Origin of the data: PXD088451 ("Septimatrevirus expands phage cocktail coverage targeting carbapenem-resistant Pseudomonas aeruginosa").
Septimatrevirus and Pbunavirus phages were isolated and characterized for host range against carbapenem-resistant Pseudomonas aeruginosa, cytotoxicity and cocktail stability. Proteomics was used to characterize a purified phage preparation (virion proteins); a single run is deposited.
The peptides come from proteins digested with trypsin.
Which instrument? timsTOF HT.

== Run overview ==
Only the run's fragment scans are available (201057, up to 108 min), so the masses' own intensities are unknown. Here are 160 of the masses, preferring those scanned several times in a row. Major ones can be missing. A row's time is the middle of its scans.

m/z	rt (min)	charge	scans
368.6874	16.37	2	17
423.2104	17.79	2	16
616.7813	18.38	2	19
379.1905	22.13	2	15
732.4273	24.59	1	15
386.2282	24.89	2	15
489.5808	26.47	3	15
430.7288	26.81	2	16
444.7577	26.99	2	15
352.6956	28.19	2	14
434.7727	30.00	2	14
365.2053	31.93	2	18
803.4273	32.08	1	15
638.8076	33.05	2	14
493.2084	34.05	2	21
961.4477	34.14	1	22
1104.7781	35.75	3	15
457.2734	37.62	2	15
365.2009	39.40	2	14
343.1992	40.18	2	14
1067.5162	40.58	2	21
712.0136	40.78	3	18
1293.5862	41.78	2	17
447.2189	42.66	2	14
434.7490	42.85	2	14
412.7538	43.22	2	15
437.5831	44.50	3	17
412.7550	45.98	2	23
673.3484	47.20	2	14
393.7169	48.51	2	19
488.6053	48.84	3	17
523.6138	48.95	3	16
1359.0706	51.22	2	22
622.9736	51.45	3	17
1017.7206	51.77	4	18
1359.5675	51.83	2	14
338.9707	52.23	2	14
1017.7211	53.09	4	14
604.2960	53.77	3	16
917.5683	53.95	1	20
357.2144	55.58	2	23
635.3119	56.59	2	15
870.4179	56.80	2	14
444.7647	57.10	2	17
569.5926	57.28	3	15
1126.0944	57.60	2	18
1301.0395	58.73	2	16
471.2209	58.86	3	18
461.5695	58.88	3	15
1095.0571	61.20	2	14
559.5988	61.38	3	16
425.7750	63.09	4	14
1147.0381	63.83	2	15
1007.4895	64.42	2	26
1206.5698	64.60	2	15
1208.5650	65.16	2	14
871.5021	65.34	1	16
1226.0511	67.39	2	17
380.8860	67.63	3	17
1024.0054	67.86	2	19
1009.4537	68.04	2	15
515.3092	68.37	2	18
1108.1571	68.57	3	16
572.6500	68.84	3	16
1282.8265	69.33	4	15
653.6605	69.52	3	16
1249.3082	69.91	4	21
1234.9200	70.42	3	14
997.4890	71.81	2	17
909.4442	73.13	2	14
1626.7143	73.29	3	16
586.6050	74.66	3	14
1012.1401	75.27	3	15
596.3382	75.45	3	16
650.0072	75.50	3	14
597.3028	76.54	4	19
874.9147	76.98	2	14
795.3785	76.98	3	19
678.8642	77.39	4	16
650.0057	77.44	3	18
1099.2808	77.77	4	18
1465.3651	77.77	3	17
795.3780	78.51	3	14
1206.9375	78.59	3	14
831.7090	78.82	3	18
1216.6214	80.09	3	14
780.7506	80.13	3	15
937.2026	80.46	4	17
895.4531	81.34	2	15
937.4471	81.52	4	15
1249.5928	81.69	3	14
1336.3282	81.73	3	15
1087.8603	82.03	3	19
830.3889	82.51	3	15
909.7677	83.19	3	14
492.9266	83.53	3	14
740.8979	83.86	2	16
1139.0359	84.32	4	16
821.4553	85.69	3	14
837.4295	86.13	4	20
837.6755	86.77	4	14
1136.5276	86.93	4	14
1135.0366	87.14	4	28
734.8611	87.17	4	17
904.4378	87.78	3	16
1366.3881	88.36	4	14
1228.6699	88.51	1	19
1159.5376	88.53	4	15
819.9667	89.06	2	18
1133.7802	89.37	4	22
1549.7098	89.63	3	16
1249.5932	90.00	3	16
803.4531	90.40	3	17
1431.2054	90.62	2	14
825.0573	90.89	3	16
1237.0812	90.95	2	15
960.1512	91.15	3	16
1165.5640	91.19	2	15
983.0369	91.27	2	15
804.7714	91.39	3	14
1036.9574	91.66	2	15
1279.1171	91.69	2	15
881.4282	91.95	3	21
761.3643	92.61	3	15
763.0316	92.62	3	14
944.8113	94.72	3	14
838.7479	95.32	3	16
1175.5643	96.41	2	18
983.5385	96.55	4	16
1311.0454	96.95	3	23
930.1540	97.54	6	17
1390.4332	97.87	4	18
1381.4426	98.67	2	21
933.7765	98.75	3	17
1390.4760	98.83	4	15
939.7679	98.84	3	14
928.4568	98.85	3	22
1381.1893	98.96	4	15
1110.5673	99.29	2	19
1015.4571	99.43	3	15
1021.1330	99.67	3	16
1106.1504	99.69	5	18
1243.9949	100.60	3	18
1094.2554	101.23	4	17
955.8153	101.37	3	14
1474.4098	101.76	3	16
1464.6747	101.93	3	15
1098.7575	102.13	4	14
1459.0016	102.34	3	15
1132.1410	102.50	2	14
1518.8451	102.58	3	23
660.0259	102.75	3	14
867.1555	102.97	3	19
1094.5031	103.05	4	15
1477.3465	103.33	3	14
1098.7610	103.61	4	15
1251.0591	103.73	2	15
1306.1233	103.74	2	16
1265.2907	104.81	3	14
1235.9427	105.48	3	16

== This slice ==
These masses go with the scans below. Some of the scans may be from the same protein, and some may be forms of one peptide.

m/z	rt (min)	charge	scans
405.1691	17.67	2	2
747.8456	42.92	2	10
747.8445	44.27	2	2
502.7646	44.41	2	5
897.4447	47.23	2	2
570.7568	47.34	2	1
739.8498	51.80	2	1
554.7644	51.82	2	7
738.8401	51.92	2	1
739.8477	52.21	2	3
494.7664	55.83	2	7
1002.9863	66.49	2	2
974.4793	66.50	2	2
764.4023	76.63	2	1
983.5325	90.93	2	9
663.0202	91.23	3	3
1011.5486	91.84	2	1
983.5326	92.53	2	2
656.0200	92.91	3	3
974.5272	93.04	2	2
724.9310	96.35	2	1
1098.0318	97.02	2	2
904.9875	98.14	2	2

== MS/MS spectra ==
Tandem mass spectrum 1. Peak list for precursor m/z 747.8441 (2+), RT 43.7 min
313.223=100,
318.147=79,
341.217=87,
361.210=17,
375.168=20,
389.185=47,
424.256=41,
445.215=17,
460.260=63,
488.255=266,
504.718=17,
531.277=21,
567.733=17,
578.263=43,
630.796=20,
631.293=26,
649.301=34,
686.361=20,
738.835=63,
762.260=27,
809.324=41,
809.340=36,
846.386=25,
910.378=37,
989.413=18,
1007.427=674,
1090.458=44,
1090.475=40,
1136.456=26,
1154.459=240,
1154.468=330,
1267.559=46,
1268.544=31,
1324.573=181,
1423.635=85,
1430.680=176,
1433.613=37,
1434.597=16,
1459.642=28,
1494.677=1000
Peptide candidates: {"AVGIM[Oxidation]PTC[Carbamidomethyl]AGC[Carbamidomethyl]DVK": "99%"}
Labelled peaks:
1494.677,p
1007.427,y9
1154.468,y10
488.255,b5
1324.573,y12
313.223,a4
341.217,b4
1423.635,y13
318.147,int GIM[Oxidation]
738.835,p-H2O^2+
460.260,a5
1267.559,y11
578.263,y5
809.324,y7
424.256,b5-CH4SO
1090.475,y10-CH4SO
910.378,y8
649.301,y6
631.293,y6-H2O
1136.456,y10-H2O
846.386,b8
686.361,b7
989.413,y9-H2O
361.210,y3

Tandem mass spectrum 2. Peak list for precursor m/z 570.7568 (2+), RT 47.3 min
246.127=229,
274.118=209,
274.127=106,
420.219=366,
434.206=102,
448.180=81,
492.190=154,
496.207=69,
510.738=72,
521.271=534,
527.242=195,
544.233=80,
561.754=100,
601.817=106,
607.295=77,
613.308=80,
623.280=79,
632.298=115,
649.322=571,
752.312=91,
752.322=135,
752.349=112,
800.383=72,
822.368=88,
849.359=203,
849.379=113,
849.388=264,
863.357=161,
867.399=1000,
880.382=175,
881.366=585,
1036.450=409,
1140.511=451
Peptide candidates: {"SWW[Dioxidation]QTSTGR": "90%"}
Labelled peaks:
867.399,y7
649.322,y6
521.271,y5
1140.511,p
1036.450,y8-NH3
420.219,y4
849.388,y7-H2O
246.127,a2
274.118,b2
527.242,y8^2+
492.190,b3
632.298,y6-NH3
434.206,y7^2+
561.754,p-H2O^2+

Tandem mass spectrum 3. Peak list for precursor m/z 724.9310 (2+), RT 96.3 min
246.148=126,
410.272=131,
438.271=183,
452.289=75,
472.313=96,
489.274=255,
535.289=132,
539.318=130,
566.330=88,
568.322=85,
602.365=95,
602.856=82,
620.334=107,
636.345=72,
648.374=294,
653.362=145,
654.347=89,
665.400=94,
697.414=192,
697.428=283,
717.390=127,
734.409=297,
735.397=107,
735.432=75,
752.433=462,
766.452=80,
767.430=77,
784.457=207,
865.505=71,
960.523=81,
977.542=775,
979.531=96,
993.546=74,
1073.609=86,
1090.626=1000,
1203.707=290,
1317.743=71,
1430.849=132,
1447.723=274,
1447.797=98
Peptide candidates: {"VGPALNLSPQLINL": "99%"}
Labelled peaks:
1090.626,b11
977.542,b10
752.433,b8
734.409,b8-H2O
648.374,b7-NH3
1203.707,b12
697.428,y6
784.457,y7
438.271,b5
535.289,b6-NH3
246.148,y2
735.397,b8-NH3
472.313,y4
665.400,b7
566.330,int PQLIN
1073.609,b11-NH3
960.523,b10-NH3
766.452,y7-H2O
767.430,y7-NH3
452.289,int PQLI
1317.743,b13

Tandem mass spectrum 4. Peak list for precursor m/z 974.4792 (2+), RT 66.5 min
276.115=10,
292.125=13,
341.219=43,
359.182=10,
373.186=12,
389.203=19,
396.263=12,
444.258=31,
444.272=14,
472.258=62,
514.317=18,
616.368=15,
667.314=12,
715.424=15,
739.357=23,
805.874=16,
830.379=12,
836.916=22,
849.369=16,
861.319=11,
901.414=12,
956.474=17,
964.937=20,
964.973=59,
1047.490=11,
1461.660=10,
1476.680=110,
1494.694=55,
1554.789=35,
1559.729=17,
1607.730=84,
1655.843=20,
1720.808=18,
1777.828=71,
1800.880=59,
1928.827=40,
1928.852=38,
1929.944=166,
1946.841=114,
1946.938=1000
Compared with scan 1, this peptide measures about 453.27 Da heavier. Recurring here: scan 1's b4. Moved by the same mass: that scan's y10 to 1607.730 (y14 here), y11 to 1720.808 (y15 here), y12 to 1777.828 (y16 here).
Peptide candidates: {"AVGIMPTC[Carbamidomethyl]AGC[Carbamidomethyl]DVKVIQE": "99%"}
Labelled peaks:
1476.680,y13
1607.730,y14
1777.828,y16
472.258,b5
1800.880,b17
341.219,b4
836.916,b16^2+
389.203,y3
1720.808,y15
1559.729,b15
616.368,y5
715.424,y6
901.414,b9
830.379,b8
276.115,y2

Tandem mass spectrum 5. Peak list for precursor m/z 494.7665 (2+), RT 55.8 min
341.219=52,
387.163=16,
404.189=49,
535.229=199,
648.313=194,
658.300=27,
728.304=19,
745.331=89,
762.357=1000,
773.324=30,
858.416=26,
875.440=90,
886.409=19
Peptide candidates: {"LINLMNDR": "99%"}
Labelled peaks:
762.357,y6
535.229,y4
648.313,y5
875.440,y7
745.331,y6-NH3
341.219,b3
404.189,y3
858.416,y7-NH3
387.163,y3-NH3

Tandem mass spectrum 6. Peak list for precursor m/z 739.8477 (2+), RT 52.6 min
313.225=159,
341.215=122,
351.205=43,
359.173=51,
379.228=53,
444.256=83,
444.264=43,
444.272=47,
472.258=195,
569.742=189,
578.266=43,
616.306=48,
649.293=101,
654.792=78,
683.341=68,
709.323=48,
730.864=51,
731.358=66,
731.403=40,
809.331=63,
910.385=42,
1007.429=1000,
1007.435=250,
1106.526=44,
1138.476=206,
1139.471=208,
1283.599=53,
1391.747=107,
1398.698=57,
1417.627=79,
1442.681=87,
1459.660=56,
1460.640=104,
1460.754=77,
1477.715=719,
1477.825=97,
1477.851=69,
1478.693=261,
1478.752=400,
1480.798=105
Relative to scan 1, this peptide measures about 15.99 Da lighter. Shared peaks include that scan's b4, y5, y6, y7, y8 and y9. Shifted by that mass: that scan's b5 to 472.258, y10 to 1138.476.
Peptide candidates: {"AVGIMPTC[Carbamidomethyl]AGC[Carbamidomethyl]DVK": "99%"}
Labelled peaks:
1007.429,y9
1478.693,p
1139.471,y10 isotope
1138.476,y10
472.258,b5
569.742,y10^2+
313.225,a4
341.215,b4
649.293,y6
654.792,y12^2+
809.331,y7
444.264,a5
578.266,y5
910.385,y8

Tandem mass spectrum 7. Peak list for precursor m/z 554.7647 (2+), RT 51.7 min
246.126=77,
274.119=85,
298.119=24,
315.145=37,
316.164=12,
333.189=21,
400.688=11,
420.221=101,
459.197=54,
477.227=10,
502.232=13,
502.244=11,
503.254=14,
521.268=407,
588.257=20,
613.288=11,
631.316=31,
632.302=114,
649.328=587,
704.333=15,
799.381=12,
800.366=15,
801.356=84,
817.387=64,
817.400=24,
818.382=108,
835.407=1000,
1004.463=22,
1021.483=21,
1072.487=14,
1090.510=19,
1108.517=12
Relative to scan 2, this peptide measures about 31.98 Da lighter. The peaks in common include scan 2's b2, y4, y5 and y6. Moved by the same mass: scan 2's y7 to 835.407.
Peptide candidates: {"SWWQTSTGR": "99%"}
Labelled peaks:
835.407,y7
649.328,y6
521.268,y5
632.302,y6-NH3
818.382,y7-NH3
420.221,y4
274.119,b2
246.126,a2
315.145,int WQ
631.316,y6-H2O
817.400,y7-H2O
1004.463,y8-NH3
1021.483,y8
333.189,y3
588.257,b4
503.254,y5-H2O
1108.517,p
316.164,y3-NH3
502.244,y8-H2O^2+

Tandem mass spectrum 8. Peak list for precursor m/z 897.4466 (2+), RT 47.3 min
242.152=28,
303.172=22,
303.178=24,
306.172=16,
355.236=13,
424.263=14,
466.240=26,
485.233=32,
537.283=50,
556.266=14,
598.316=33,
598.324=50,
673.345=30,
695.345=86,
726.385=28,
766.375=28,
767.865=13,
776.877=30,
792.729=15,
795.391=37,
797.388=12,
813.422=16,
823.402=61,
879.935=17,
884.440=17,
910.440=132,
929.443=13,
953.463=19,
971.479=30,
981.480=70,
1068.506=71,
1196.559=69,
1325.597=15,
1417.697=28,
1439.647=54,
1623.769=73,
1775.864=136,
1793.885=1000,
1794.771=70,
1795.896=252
Peptide candidates: {"GIAINEQSASGAGTAYAGR": "99%"}
Labelled peaks:
1793.885,p
910.440,y10
695.345,y7
1623.769,y17
1068.506,y12
981.480,y11
1196.559,y13
823.402,y9
1439.647,y15
537.283,y5
795.391,b8-H2O
598.316,b6
485.233,int INEQ
971.479,b10
776.877,y16^2+
726.385,b7
242.152,b3
766.375,y8
466.240,y4
303.178,y3
953.463,b10-H2O
884.440,b9
813.422,b8
1325.597,y14
767.865,y16-H2O^2+
355.236,b4

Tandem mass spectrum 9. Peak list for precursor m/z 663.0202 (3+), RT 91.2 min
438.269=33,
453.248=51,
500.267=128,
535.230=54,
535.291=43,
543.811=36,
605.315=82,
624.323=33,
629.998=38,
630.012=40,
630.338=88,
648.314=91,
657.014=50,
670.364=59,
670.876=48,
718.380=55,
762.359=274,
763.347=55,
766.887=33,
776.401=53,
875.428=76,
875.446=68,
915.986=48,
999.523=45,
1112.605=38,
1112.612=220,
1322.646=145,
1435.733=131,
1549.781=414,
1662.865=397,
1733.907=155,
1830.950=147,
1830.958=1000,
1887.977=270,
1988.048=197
Peptide candidates: unassigned

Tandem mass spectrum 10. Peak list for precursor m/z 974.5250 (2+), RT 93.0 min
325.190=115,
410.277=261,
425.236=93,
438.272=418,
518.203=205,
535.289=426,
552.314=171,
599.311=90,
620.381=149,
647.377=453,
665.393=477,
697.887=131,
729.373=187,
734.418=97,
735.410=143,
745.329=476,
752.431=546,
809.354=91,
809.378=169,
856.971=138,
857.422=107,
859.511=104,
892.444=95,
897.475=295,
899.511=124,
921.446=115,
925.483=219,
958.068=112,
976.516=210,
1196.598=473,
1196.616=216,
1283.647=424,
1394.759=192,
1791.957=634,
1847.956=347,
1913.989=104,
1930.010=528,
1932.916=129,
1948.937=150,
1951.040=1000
Peptide candidates: {"VGPALNLSPQLINLMN[Ammonia-loss]DR": "35%", "anything else": "65%"}
Labelled peaks:
1791.957,y16
752.431,b8
665.393,b7
745.329,y6
647.377,b7-H2O
535.289,b6-NH3
1283.647,y11
438.272,b5
410.277,a5
1196.616,y10
518.203,y4
552.314,b6
735.410,b8-NH3
325.190,b4
734.418,b8-H2O

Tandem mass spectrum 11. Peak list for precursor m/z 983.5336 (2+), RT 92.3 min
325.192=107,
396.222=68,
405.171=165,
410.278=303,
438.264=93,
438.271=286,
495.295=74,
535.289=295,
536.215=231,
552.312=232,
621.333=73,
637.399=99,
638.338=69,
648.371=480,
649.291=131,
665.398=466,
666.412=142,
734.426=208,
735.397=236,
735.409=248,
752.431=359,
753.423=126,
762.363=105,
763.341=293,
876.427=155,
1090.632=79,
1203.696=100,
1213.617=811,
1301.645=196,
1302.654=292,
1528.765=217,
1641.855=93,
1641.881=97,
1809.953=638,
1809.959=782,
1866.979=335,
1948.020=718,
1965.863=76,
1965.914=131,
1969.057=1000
Relative to scan 3, this peptide measures about 517.21 Da heavier. Recurring here: that scan's b5, b7, b8, b11 and b12. Shifted by that mass: that scan's y2 to 763.341 (y6 here), y7 to 1301.645 (y11 here).
Peptide candidates: {"VGPALNLSPQLINLMN[Deamidated]DR": "95%"}
Labelled peaks:
1809.953,y16
648.371,b7-NH3
665.398,b7
752.431,b8
1866.979,y17
410.278,a5
535.289,b6-NH3
763.341,y6
1302.654,y11 isotope
438.271,b5
735.409,b8-NH3
552.312,b6
536.215,y4
1528.765,y13
734.426,b8-H2O
1301.645,y11
405.171,y3
876.427,y7
649.291,y5
325.192,b4
1203.696,b12
637.399,a7
1641.855,y14
1090.632,b11
396.222,int PALN

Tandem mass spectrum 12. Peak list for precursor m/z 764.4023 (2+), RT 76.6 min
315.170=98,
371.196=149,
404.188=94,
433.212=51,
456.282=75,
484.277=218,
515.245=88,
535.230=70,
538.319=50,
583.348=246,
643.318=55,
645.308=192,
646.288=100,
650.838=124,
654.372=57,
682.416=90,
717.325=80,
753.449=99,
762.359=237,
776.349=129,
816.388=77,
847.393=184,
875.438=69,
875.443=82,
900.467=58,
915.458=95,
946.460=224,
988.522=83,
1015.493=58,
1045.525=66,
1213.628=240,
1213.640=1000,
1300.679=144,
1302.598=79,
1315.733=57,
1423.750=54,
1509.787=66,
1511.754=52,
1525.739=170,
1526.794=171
Compared with scan 5, the neutral mass is about 539.27 Da heavier. Recurring here: that scan's y3, y4, y6 and y7.
Peptide candidates: {"NLSPQLINLMNDR": "99%"}
Labelled peaks:
1213.640,y10
762.359,y6
1300.679,y11
650.838,y11^2+
315.170,b3
404.188,y3
988.522,y8
535.230,y4
875.438,y7

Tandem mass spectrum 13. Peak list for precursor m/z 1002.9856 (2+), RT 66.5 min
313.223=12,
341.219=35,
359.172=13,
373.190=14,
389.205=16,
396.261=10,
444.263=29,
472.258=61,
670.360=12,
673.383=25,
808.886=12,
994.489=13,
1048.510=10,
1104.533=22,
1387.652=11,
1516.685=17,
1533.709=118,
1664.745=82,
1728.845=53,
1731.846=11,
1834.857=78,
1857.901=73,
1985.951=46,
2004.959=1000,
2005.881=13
Peptide candidates: {"AVGIMPTC[Carbamidomethyl]AGC[Carbamidomethyl]DVK[Carbamidomethyl]VIQE": "40%", "anything else": "60%"}
Labelled peaks:
2004.959,p
1533.709,y13
1664.745,y14
1834.857,y16
1857.901,b17
472.258,b5
341.219,b4
444.263,a5
673.383,y5
1104.533,y9
1516.685,y13-NH3
389.205,y3
313.223,a4
808.886,b15^2+
670.360,b7

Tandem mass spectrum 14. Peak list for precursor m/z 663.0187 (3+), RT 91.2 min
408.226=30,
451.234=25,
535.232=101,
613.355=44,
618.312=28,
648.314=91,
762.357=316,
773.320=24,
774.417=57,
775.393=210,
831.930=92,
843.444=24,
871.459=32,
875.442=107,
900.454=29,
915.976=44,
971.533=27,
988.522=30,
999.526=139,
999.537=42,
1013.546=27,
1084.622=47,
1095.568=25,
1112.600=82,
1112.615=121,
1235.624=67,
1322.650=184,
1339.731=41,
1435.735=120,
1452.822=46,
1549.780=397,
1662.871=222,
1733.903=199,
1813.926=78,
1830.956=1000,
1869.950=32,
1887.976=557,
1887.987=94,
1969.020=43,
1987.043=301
Peptide candidates: no reliable match

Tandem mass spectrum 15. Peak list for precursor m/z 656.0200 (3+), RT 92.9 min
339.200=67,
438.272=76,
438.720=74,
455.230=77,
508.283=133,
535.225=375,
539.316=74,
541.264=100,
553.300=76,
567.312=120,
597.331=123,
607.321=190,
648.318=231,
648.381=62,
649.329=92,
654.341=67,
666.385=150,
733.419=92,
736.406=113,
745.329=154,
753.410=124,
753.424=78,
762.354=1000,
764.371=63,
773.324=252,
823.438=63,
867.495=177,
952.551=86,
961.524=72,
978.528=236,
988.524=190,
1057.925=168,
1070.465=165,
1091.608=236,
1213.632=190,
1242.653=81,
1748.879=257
Compared with scan 12, this peptide measures about 438.25 Da heavier. Shared peaks include scan 12's y4, y6, y8 and y10. Moved by the same mass: scan 12's b3 to 753.410 (b8 here).
Peptide candidates: {"VGPALN[Deamidated]LSPQLINLMNDR": "98%"}
Labelled peaks:
762.354,y6
535.225,y4
1091.608,b11
978.528,b10
648.318,y5
1213.632,y10
607.321,y10^2+
988.524,y8
745.329,y6-NH3
666.385,b7
753.410,b8
438.272,b5
553.300,b6
339.200,int PQL
648.381,b7-H2O

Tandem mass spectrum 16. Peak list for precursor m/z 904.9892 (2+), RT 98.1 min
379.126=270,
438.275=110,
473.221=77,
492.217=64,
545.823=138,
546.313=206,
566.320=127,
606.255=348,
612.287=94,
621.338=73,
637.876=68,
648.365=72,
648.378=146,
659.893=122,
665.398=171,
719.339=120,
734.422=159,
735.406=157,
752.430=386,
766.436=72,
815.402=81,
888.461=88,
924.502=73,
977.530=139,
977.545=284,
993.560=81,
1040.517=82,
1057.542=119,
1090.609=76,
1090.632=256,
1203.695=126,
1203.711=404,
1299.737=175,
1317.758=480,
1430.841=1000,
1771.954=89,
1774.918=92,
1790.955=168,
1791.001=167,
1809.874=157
Compared with scan 3, this peptide measures about 360.12 Da heavier. Shared peaks include scan 3's b5, b7, b8, b10, b11, b12 and b13. Moved by the same mass: that scan's y2 to 606.255 (y5 here), y6 to 1057.542 (y9 here).
Peptide candidates: {"VGPALNLSPQLINLMND": "99%"}
Labelled peaks:
1430.841,b14
1317.758,b13
1203.711,b12
752.430,b8
606.255,y5
977.545,b10
379.126,y3
1090.632,b11
1299.737,b13-H2O
665.398,b7
734.422,b8-H2O
735.406,b8-NH3
648.378,b7-NH3
719.339,y6
1057.542,y9
438.275,b5
1040.517,y9-NH3
815.402,y7-NH3
473.221,int NLMN
492.217,y4

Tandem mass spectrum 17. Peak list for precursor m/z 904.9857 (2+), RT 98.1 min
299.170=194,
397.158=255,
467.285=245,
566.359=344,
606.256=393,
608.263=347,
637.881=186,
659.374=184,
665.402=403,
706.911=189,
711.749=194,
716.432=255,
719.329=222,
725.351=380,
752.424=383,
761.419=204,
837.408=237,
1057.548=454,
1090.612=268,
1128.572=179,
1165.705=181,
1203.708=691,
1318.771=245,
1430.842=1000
The same precursor as scan 16 and at about the same time. Recurring here: that scan's b7, b8, b11, b12, b14, y5, y6 and y9.
Peptide candidates: {"VGPALNLSPQLINLMND": "90%"}
Labelled peaks:
1430.842,b14
1203.708,b12
1057.548,y9
665.402,b7
606.256,y5
752.424,b8
1090.612,b11
719.329,y6
299.170,int ALN

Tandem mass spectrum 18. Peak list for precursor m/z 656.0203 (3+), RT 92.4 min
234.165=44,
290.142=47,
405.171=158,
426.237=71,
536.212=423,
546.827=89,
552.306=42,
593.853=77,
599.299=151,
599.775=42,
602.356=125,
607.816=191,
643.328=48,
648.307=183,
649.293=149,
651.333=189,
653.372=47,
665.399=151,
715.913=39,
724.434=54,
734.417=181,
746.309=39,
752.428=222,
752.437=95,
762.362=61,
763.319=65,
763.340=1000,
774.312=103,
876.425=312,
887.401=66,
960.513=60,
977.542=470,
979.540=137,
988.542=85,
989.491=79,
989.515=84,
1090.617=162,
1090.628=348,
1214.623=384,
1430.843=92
The same neutral mass as scan 11, at another charge and at about the same time. Shared peaks include that scan's b7, b8, b11, y3, y4, y5, y6 and y7.
Peptide candidates: {"VGPALNLSPQLINLMN[Deamidated]DR": "98%"}
Labelled peaks:
763.340,y6
977.542,b10
536.212,y4
1214.623,y10
1090.628,b11
876.425,y7
752.428,b8
607.816,y10^2+
651.333,y11^2+
734.417,b8-H2O
405.171,y3
665.399,b7
599.299,y10-NH3^2+
649.293,y5
1430.843,b14
989.515,y8
426.237,int LSPQ
960.513,b10-NH3
724.434,a8
290.142,y2
552.306,b6
746.309,y6-NH3

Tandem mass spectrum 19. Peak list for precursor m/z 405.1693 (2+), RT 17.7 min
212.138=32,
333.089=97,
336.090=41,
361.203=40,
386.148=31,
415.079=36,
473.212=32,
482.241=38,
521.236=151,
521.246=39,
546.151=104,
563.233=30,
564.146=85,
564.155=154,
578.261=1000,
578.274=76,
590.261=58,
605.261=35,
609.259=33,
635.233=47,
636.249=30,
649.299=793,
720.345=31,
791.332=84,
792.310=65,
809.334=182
Peptide candidates: {"C[Carbamidomethyl]AGC[Carbamidomethyl]DVK": "99%"}
Labelled peaks:
578.261,y5
649.299,y6
809.334,p
564.155,b5
521.236,y4
333.089,int GC[Carbamidomethyl]D

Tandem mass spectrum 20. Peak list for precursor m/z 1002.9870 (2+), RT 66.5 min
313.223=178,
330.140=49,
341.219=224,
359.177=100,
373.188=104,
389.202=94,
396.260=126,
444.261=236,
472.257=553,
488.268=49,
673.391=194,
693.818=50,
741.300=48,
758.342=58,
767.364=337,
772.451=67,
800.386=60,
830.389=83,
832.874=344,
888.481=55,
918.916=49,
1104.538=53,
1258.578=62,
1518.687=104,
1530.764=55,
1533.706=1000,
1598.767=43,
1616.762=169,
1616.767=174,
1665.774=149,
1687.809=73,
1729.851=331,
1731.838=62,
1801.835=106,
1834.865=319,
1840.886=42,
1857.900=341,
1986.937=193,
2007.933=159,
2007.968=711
Compared with scan 4, this peptide measures about 57.02 Da heavier. Shared peaks include that scan's b4, b5, b8 and y3. Shifted by that mass: scan 4's b15 to 1616.762, b17 to 1857.900, y5 to 673.391, y6 to 772.451, y13 to 1533.706.
Peptide candidates: {"AVGIMPTC[Carbamidomethyl]AGC[Carbamidomethyl]DVK[Carbamidomethyl]VIQE": "90%"}
Labelled peaks:
1533.706,y13
472.257,b5
832.874,y14^2+
1857.900,b17
767.364,y13^2+
1729.851,b16
1834.865,y16
444.261,a5
341.219,b4
673.391,y5
313.223,a4
1616.762,b15
389.202,y3
830.389,b8
772.451,y6
800.386,b15-NH3^2+
758.342,y13-H2O^2+
1104.538,y9
488.268,y4
1598.767,b15-H2O
1840.886,b17-NH3

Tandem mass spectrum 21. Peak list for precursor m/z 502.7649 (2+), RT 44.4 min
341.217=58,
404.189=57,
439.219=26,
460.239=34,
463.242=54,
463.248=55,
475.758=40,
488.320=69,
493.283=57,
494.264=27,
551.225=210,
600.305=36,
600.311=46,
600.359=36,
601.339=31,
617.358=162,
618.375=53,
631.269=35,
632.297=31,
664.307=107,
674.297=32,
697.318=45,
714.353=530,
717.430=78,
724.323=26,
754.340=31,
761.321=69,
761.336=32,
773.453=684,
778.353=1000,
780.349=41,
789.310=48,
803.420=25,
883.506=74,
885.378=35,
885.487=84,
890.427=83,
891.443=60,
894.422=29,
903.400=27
Relative to scan 5, the neutral mass is about 16.00 Da heavier. Recurring here: that scan's b3 and y3. Shifted by that mass: that scan's y4 to 551.225, y5 to 664.307, y6 to 778.353, y7 to 891.443.
Peptide candidates: {"LINLM[Oxidation]NDR": "99%"}
Labelled peaks:
778.353,y6
714.353,y6-CH4SO
551.225,y4
664.307,y5
761.321,y6-NH3
891.443,y7
341.217,b3
404.189,y3
600.311,y5-CH4SO
601.339,b5

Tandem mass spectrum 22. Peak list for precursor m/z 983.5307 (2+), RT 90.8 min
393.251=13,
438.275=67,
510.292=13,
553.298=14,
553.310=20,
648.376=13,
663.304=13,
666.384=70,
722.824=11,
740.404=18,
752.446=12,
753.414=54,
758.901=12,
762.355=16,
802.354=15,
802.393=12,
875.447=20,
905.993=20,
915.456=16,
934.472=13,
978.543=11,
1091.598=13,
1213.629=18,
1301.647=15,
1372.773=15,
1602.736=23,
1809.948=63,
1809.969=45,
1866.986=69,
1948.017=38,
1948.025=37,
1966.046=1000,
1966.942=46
Same precursor as scan 11, but 2 min earlier. A modification may sit on another residue here, which would move the fragments between the two sites. Shared peaks include scan 11's b5, y16 and y17.
Peptide candidates: {"VGPALN[Deamidated]LSPQLINLMNDR": "98%"}
Labelled peaks:
1966.046,p
666.384,b7
1866.986,y17
438.275,b5
1809.948,y16
753.414,b8
875.447,y7
1213.629,y10
762.355,y6
553.298,b6
648.376,b7-H2O
1091.598,b11
510.292,int PALN[Deamidated]L
978.543,b10

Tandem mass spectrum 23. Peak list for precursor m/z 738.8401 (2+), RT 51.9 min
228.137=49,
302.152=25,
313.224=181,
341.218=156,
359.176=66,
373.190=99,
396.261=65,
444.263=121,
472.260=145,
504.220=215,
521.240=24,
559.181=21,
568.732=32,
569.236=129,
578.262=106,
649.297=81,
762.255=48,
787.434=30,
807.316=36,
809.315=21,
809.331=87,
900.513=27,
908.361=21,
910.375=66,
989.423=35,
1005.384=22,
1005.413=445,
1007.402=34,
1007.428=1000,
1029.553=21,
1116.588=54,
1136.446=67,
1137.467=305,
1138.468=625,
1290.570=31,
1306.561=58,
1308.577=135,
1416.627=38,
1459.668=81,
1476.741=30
Against scan 1, this peptide measures about 18.01 Da lighter. Shared peaks include scan 1's b4, y5, y6 and y7. Shifted by that mass: scan 1's y10 to 1136.446, y12 to 1306.561.
Peptide candidates: {"AVGIMP[Oxidation]T[Dehydrated]C[Carbamidomethyl]AGC[Carbamidomethyl]DVK": "85%", "anything else": "15%"}
Labelled peaks:
1005.413,y9
313.224,a4
341.218,b4
472.260,b5
444.263,a5
578.262,y5
809.331,y7
649.297,y6
1136.446,y10
1306.561,y12
228.137,b3
568.732,y10^2+
302.152,int GIM
521.240,y4

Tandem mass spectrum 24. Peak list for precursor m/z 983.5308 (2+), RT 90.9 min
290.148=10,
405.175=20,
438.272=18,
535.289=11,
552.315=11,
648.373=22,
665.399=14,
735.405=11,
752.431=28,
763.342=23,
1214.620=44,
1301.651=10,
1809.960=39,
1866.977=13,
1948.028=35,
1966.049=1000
The same precursor as scan 22 and at about the same time. A modification may sit on another residue here, which would move the fragments between the two sites. Shared peaks include that scan's b5, y16 and y17.
Peptide candidates: {"VGPALNLSPQLINLMN[Deamidated]DR": "95%", "VGPALNLSPQLIN[Deamidated]LMNDR": "5%"}
The fragments leave the site open.
Labelled peaks, taking the likeliest candidate:
1966.049,p
1214.620,y10
1809.960,y16
752.431,b8
763.342,y6
648.373,b7-NH3
405.175,y3
438.272,b5
665.399,b7
1866.977,y17
535.289,b6-NH3
552.315,b6
735.405,b8-NH3
290.148,y2
1301.651,y11

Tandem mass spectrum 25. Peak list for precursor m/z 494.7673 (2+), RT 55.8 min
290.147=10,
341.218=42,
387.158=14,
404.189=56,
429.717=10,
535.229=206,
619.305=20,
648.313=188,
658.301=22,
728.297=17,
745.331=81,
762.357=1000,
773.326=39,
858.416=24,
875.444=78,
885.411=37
Same precursor as scan 5 and at about the same time. The peaks in common include scan 5's b3, y3, y4, y5, y6 and y7.
Peptide candidates: {"LINLMNDR": "99%"}
Labelled peaks:
762.357,y6
535.229,y4
648.313,y5
745.331,y6-NH3
875.444,y7
404.189,y3
341.218,b3
858.416,y7-NH3
387.158,y3-NH3
290.147,y2

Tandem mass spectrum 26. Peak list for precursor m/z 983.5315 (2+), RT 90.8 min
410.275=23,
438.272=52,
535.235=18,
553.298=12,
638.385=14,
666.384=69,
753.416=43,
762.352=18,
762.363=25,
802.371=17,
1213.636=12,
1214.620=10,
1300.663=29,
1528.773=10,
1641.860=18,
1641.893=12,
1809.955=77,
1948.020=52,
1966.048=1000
The same precursor as scan 22 and at about the same time. The peaks in common include that scan's b5, b6, b7, b8, y6, y10 and y16.
Peptide candidates: {"VGPALN[Deamidated]LSPQLINLMNDR": "90%"}
Labelled peaks:
1966.048,p
1809.955,y16
666.384,b7
438.272,b5
753.416,b8
1300.663,y11
410.275,a5
762.352,y6
1641.860,y14
535.235,y4
638.385,a7
1213.636,y10
553.298,b6
1528.773,y13

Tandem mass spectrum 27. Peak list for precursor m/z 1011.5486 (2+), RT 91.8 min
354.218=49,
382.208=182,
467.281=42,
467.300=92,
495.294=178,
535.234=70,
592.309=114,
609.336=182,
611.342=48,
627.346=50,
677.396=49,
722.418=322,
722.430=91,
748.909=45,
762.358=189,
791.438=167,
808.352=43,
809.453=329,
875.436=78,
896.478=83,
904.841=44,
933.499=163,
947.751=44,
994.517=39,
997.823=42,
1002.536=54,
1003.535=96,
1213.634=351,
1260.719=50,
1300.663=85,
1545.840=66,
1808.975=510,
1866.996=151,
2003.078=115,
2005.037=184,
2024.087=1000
Relative to scan 26, the neutral mass is about 56.03 Da heavier. The peaks in common include that scan's y4, y6, y10 and y11. Shifted by that mass: that scan's b6 to 609.336, b7 to 722.418, b8 to 809.453.
Peptide candidates: {"[Carbamidomethyl]-VGPALNLSPQLINLMNDR": "90%"}
Labelled peaks:
1808.975,y16
1213.634,y10
809.453,b8
722.418,b7
762.358,y6
609.336,b6
382.208,b4
495.294,b5
791.438,b8-H2O
933.499,y17^2+
592.309,b6-NH3
467.300,a5
1300.663,y11
896.478,y16-NH3^2+
875.436,y7
535.234,y4
1002.536,p-H2O^2+
1260.719,b12

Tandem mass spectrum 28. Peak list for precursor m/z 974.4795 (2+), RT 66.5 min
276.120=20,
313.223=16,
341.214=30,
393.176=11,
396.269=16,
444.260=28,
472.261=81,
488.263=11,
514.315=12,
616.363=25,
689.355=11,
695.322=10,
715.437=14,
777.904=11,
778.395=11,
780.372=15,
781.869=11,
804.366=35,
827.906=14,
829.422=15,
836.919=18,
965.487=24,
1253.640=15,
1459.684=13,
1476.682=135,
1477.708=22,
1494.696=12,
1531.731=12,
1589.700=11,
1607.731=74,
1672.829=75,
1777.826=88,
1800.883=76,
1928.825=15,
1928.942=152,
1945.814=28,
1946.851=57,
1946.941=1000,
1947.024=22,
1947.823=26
The same precursor as scan 4 and at about the same time. Shared peaks include that scan's b16^2+, b17, y2, y5, y6, y13, y14 and y16.
Peptide candidates: {"AVGIMPTC[Carbamidomethyl]AGC[Carbamidomethyl]DVKVIQE": "99%"}
Labelled peaks:
1476.682,y13
1777.826,y16
472.261,b5
1800.883,b17
1672.829,b16
1607.731,y14
804.366,y14^2+
341.214,b4
616.363,y5
276.120,y2
836.919,b16^2+
313.223,a4
780.372,b15^2+
715.437,y6
827.906,b16-H2O^2+
1459.684,y13-NH3
488.263,y4
1589.700,y14-H2O

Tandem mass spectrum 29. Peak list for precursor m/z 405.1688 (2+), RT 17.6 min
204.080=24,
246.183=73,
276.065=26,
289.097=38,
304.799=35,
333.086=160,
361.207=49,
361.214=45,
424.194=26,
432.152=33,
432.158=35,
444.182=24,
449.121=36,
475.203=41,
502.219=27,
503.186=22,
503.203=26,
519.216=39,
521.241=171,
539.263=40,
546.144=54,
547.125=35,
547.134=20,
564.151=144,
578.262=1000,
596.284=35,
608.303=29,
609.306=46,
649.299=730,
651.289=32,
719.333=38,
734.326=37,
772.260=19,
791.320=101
Same precursor as scan 19 and at about the same time. The peaks in common include scan 19's b5, y4, y5 and y6.
Peptide candidates: {"C[Carbamidomethyl]AGC[Carbamidomethyl]DVK": "99%"}
Labelled peaks:
578.262,y5
649.299,y6
521.241,y4
333.086,int GC[Carbamidomethyl]D
564.151,b5
246.183,y2
546.144,b5-H2O
361.207,y3
289.097,b3
449.121,b4
432.158,int GC[Carbamidomethyl]DV
276.065,int C[Carbamidomethyl]D
204.080,a2

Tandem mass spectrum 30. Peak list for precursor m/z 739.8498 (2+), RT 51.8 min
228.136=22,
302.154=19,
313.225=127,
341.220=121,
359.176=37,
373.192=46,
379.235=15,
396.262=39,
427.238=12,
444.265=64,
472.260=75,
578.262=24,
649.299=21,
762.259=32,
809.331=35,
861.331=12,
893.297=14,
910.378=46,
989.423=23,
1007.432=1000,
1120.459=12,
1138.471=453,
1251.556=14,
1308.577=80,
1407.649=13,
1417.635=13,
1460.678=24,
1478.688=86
The same precursor as scan 6. Shared peaks include scan 6's b4, b5, y5, y6, y7, y8, y9 and y10.
Peptide candidates: {"AVGIMPTC[Carbamidomethyl]AGC[Carbamidomethyl]DVK": "99%"}
Labelled peaks:
1007.432,y9
1138.471,y10
313.225,a4
341.220,b4
1478.688,p
1308.577,y12
472.260,b5
444.265,a5
910.378,y8
809.331,y7
578.262,y5
989.423,y9-H2O
228.136,b3
649.299,y6
302.154,int GIM
1251.556,y11
1407.649,y13
1120.459,y10-H2O

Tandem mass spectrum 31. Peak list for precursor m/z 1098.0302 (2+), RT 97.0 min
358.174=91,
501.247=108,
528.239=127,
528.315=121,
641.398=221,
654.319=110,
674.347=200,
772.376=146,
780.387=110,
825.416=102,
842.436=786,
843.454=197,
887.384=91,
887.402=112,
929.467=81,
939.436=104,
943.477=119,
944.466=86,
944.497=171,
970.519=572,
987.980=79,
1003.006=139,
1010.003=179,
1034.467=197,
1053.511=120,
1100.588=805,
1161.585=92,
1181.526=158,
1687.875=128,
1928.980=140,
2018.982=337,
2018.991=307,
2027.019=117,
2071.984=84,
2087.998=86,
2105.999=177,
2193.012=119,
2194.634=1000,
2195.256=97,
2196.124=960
Peptide candidates: {"VNAQDMLDFFATPAAGQTQVA": "90%"}
Labelled peaks:
842.436,y9
674.347,y7
1034.467,b9
2105.999,b20
1181.526,b10
772.376,b7
528.239,b5
943.477,y10
825.416,y9-NH3
1161.585,y12
358.174,int QTQ
887.384,b8
2087.998,b20-H2O

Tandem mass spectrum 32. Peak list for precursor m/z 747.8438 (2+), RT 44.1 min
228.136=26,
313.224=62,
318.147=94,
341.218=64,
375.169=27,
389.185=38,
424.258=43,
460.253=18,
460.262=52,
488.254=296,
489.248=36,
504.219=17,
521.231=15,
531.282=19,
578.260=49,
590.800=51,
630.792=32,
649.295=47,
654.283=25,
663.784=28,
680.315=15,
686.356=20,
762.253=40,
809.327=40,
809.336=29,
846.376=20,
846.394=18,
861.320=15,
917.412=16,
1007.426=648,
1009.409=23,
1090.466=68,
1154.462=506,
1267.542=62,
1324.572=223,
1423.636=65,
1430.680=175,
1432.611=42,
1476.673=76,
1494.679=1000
Same precursor as scan 1 and at about the same time. Shared peaks include that scan's y5, y6, y7, y9, y10, y11, y12 and y13.
Peptide candidates: {"AVGIM[Oxidation]PTC[Carbamidomethyl]AGC[Carbamidomethyl]DVK": "99%"}
Labelled peaks:
1494.679,p
1007.426,y9
1154.462,y10
488.254,b5
1324.572,y12
318.147,int GIM[Oxidation]
1090.466,y10-CH4SO
1423.636,y13
341.218,b4
1267.542,y11
313.224,a4
578.260,y5
649.295,y6
424.258,b5-CH4SO
809.327,y7
228.136,b3
654.283,y12-NH3^2+
686.356,b7
846.394,b8
504.219,y9^2+
917.412,b9
521.231,y4

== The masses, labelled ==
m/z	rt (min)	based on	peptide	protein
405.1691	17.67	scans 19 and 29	C[Carbamidomethyl]AGC[Carbamidomethyl]DVK	Uncharacterized protein (A0A6M4B741)
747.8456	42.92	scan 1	AVGIM[Oxidation]PTC[Carbamidomethyl]AGC[Carbamidomethyl]DVK	Uncharacterized protein (A0A6M4B741)
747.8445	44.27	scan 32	AVGIM[Oxidation]PTC[Carbamidomethyl]AGC[Carbamidomethyl]DVK	Uncharacterized protein (A0A6M4B741)
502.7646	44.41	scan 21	LINLM[Oxidation]NDR	Uncharacterized protein (A0A6M4B741)
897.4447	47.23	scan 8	GIAINEQSASGAGTAYAGR	-
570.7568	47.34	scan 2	SWW[Dioxidation]QTSTGR	-
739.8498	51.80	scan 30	AVGIMPTC[Carbamidomethyl]AGC[Carbamidomethyl]DVK	Uncharacterized protein (A0A6M4B741)
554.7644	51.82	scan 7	SWWQTSTGR	-
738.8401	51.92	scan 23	AVGIMP[Oxidation]T[Dehydrated]C[Carbamidomethyl]AGC[Carbamidomethyl]DVK	Uncharacterized protein (A0A6M4B741)
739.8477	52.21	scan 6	AVGIMPTC[Carbamidomethyl]AGC[Carbamidomethyl]DVK	Uncharacterized protein (A0A6M4B741)
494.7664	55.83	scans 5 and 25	LINLMNDR	Uncharacterized protein (A0A6M4B741)
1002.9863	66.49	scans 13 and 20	AVGIMPTC[Carbamidomethyl]AGC[Carbamidomethyl]DVK[Carbamidomethyl]VIQE	Uncharacterized protein (A0A6M4B741)
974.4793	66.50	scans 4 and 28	AVGIMPTC[Carbamidomethyl]AGC[Carbamidomethyl]DVKVIQE	Uncharacterized protein (A0A6M4B741)
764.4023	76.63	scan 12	NLSPQLINLMNDR	Uncharacterized protein (A0A6M4B741)
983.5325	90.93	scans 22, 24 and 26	VGPALN[Deamidated]LSPQLINLMNDR	Uncharacterized protein (A0A6M4B741)
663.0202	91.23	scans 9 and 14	unassigned	-
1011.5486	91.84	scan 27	[Carbamidomethyl]-VGPALNLSPQLINLMNDR	Uncharacterized protein (A0A6M4B741)
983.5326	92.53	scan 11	VGPALNLSPQLINLMN[Deamidated]DR	Uncharacterized protein (A0A6M4B741)
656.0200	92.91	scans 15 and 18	VGPALNLSPQLINLMN[Deamidated]DR	Uncharacterized protein (A0A6M4B741)
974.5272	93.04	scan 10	VGPALNLSPQLINLMN[Ammonia-loss]DR (only a guess)	Uncharacterized protein (A0A6M4B741), if the peptide is right
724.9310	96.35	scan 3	VGPALNLSPQLINL	Uncharacterized protein (A0A6M4B741)
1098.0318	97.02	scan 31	VNAQDMLDFFATPAAGQTQVA	-
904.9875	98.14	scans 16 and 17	VGPALNLSPQLINLMND	Uncharacterized protein (A0A6M4B741)

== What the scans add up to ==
- Scans 1, 3, 4, 5, 6, 11, 12, 15, 16, 17, 18, 19, 20, 21, 22, 23, 24, 25, 26, 27, 28, 29, 30 and 32: 8 peptides of Uncharacterized protein (A0A6M4B741, Pseudomonas phage Epa15). These scans cover residues 469-504 of its 504 residues. Scans 10 and 13 may belong here too.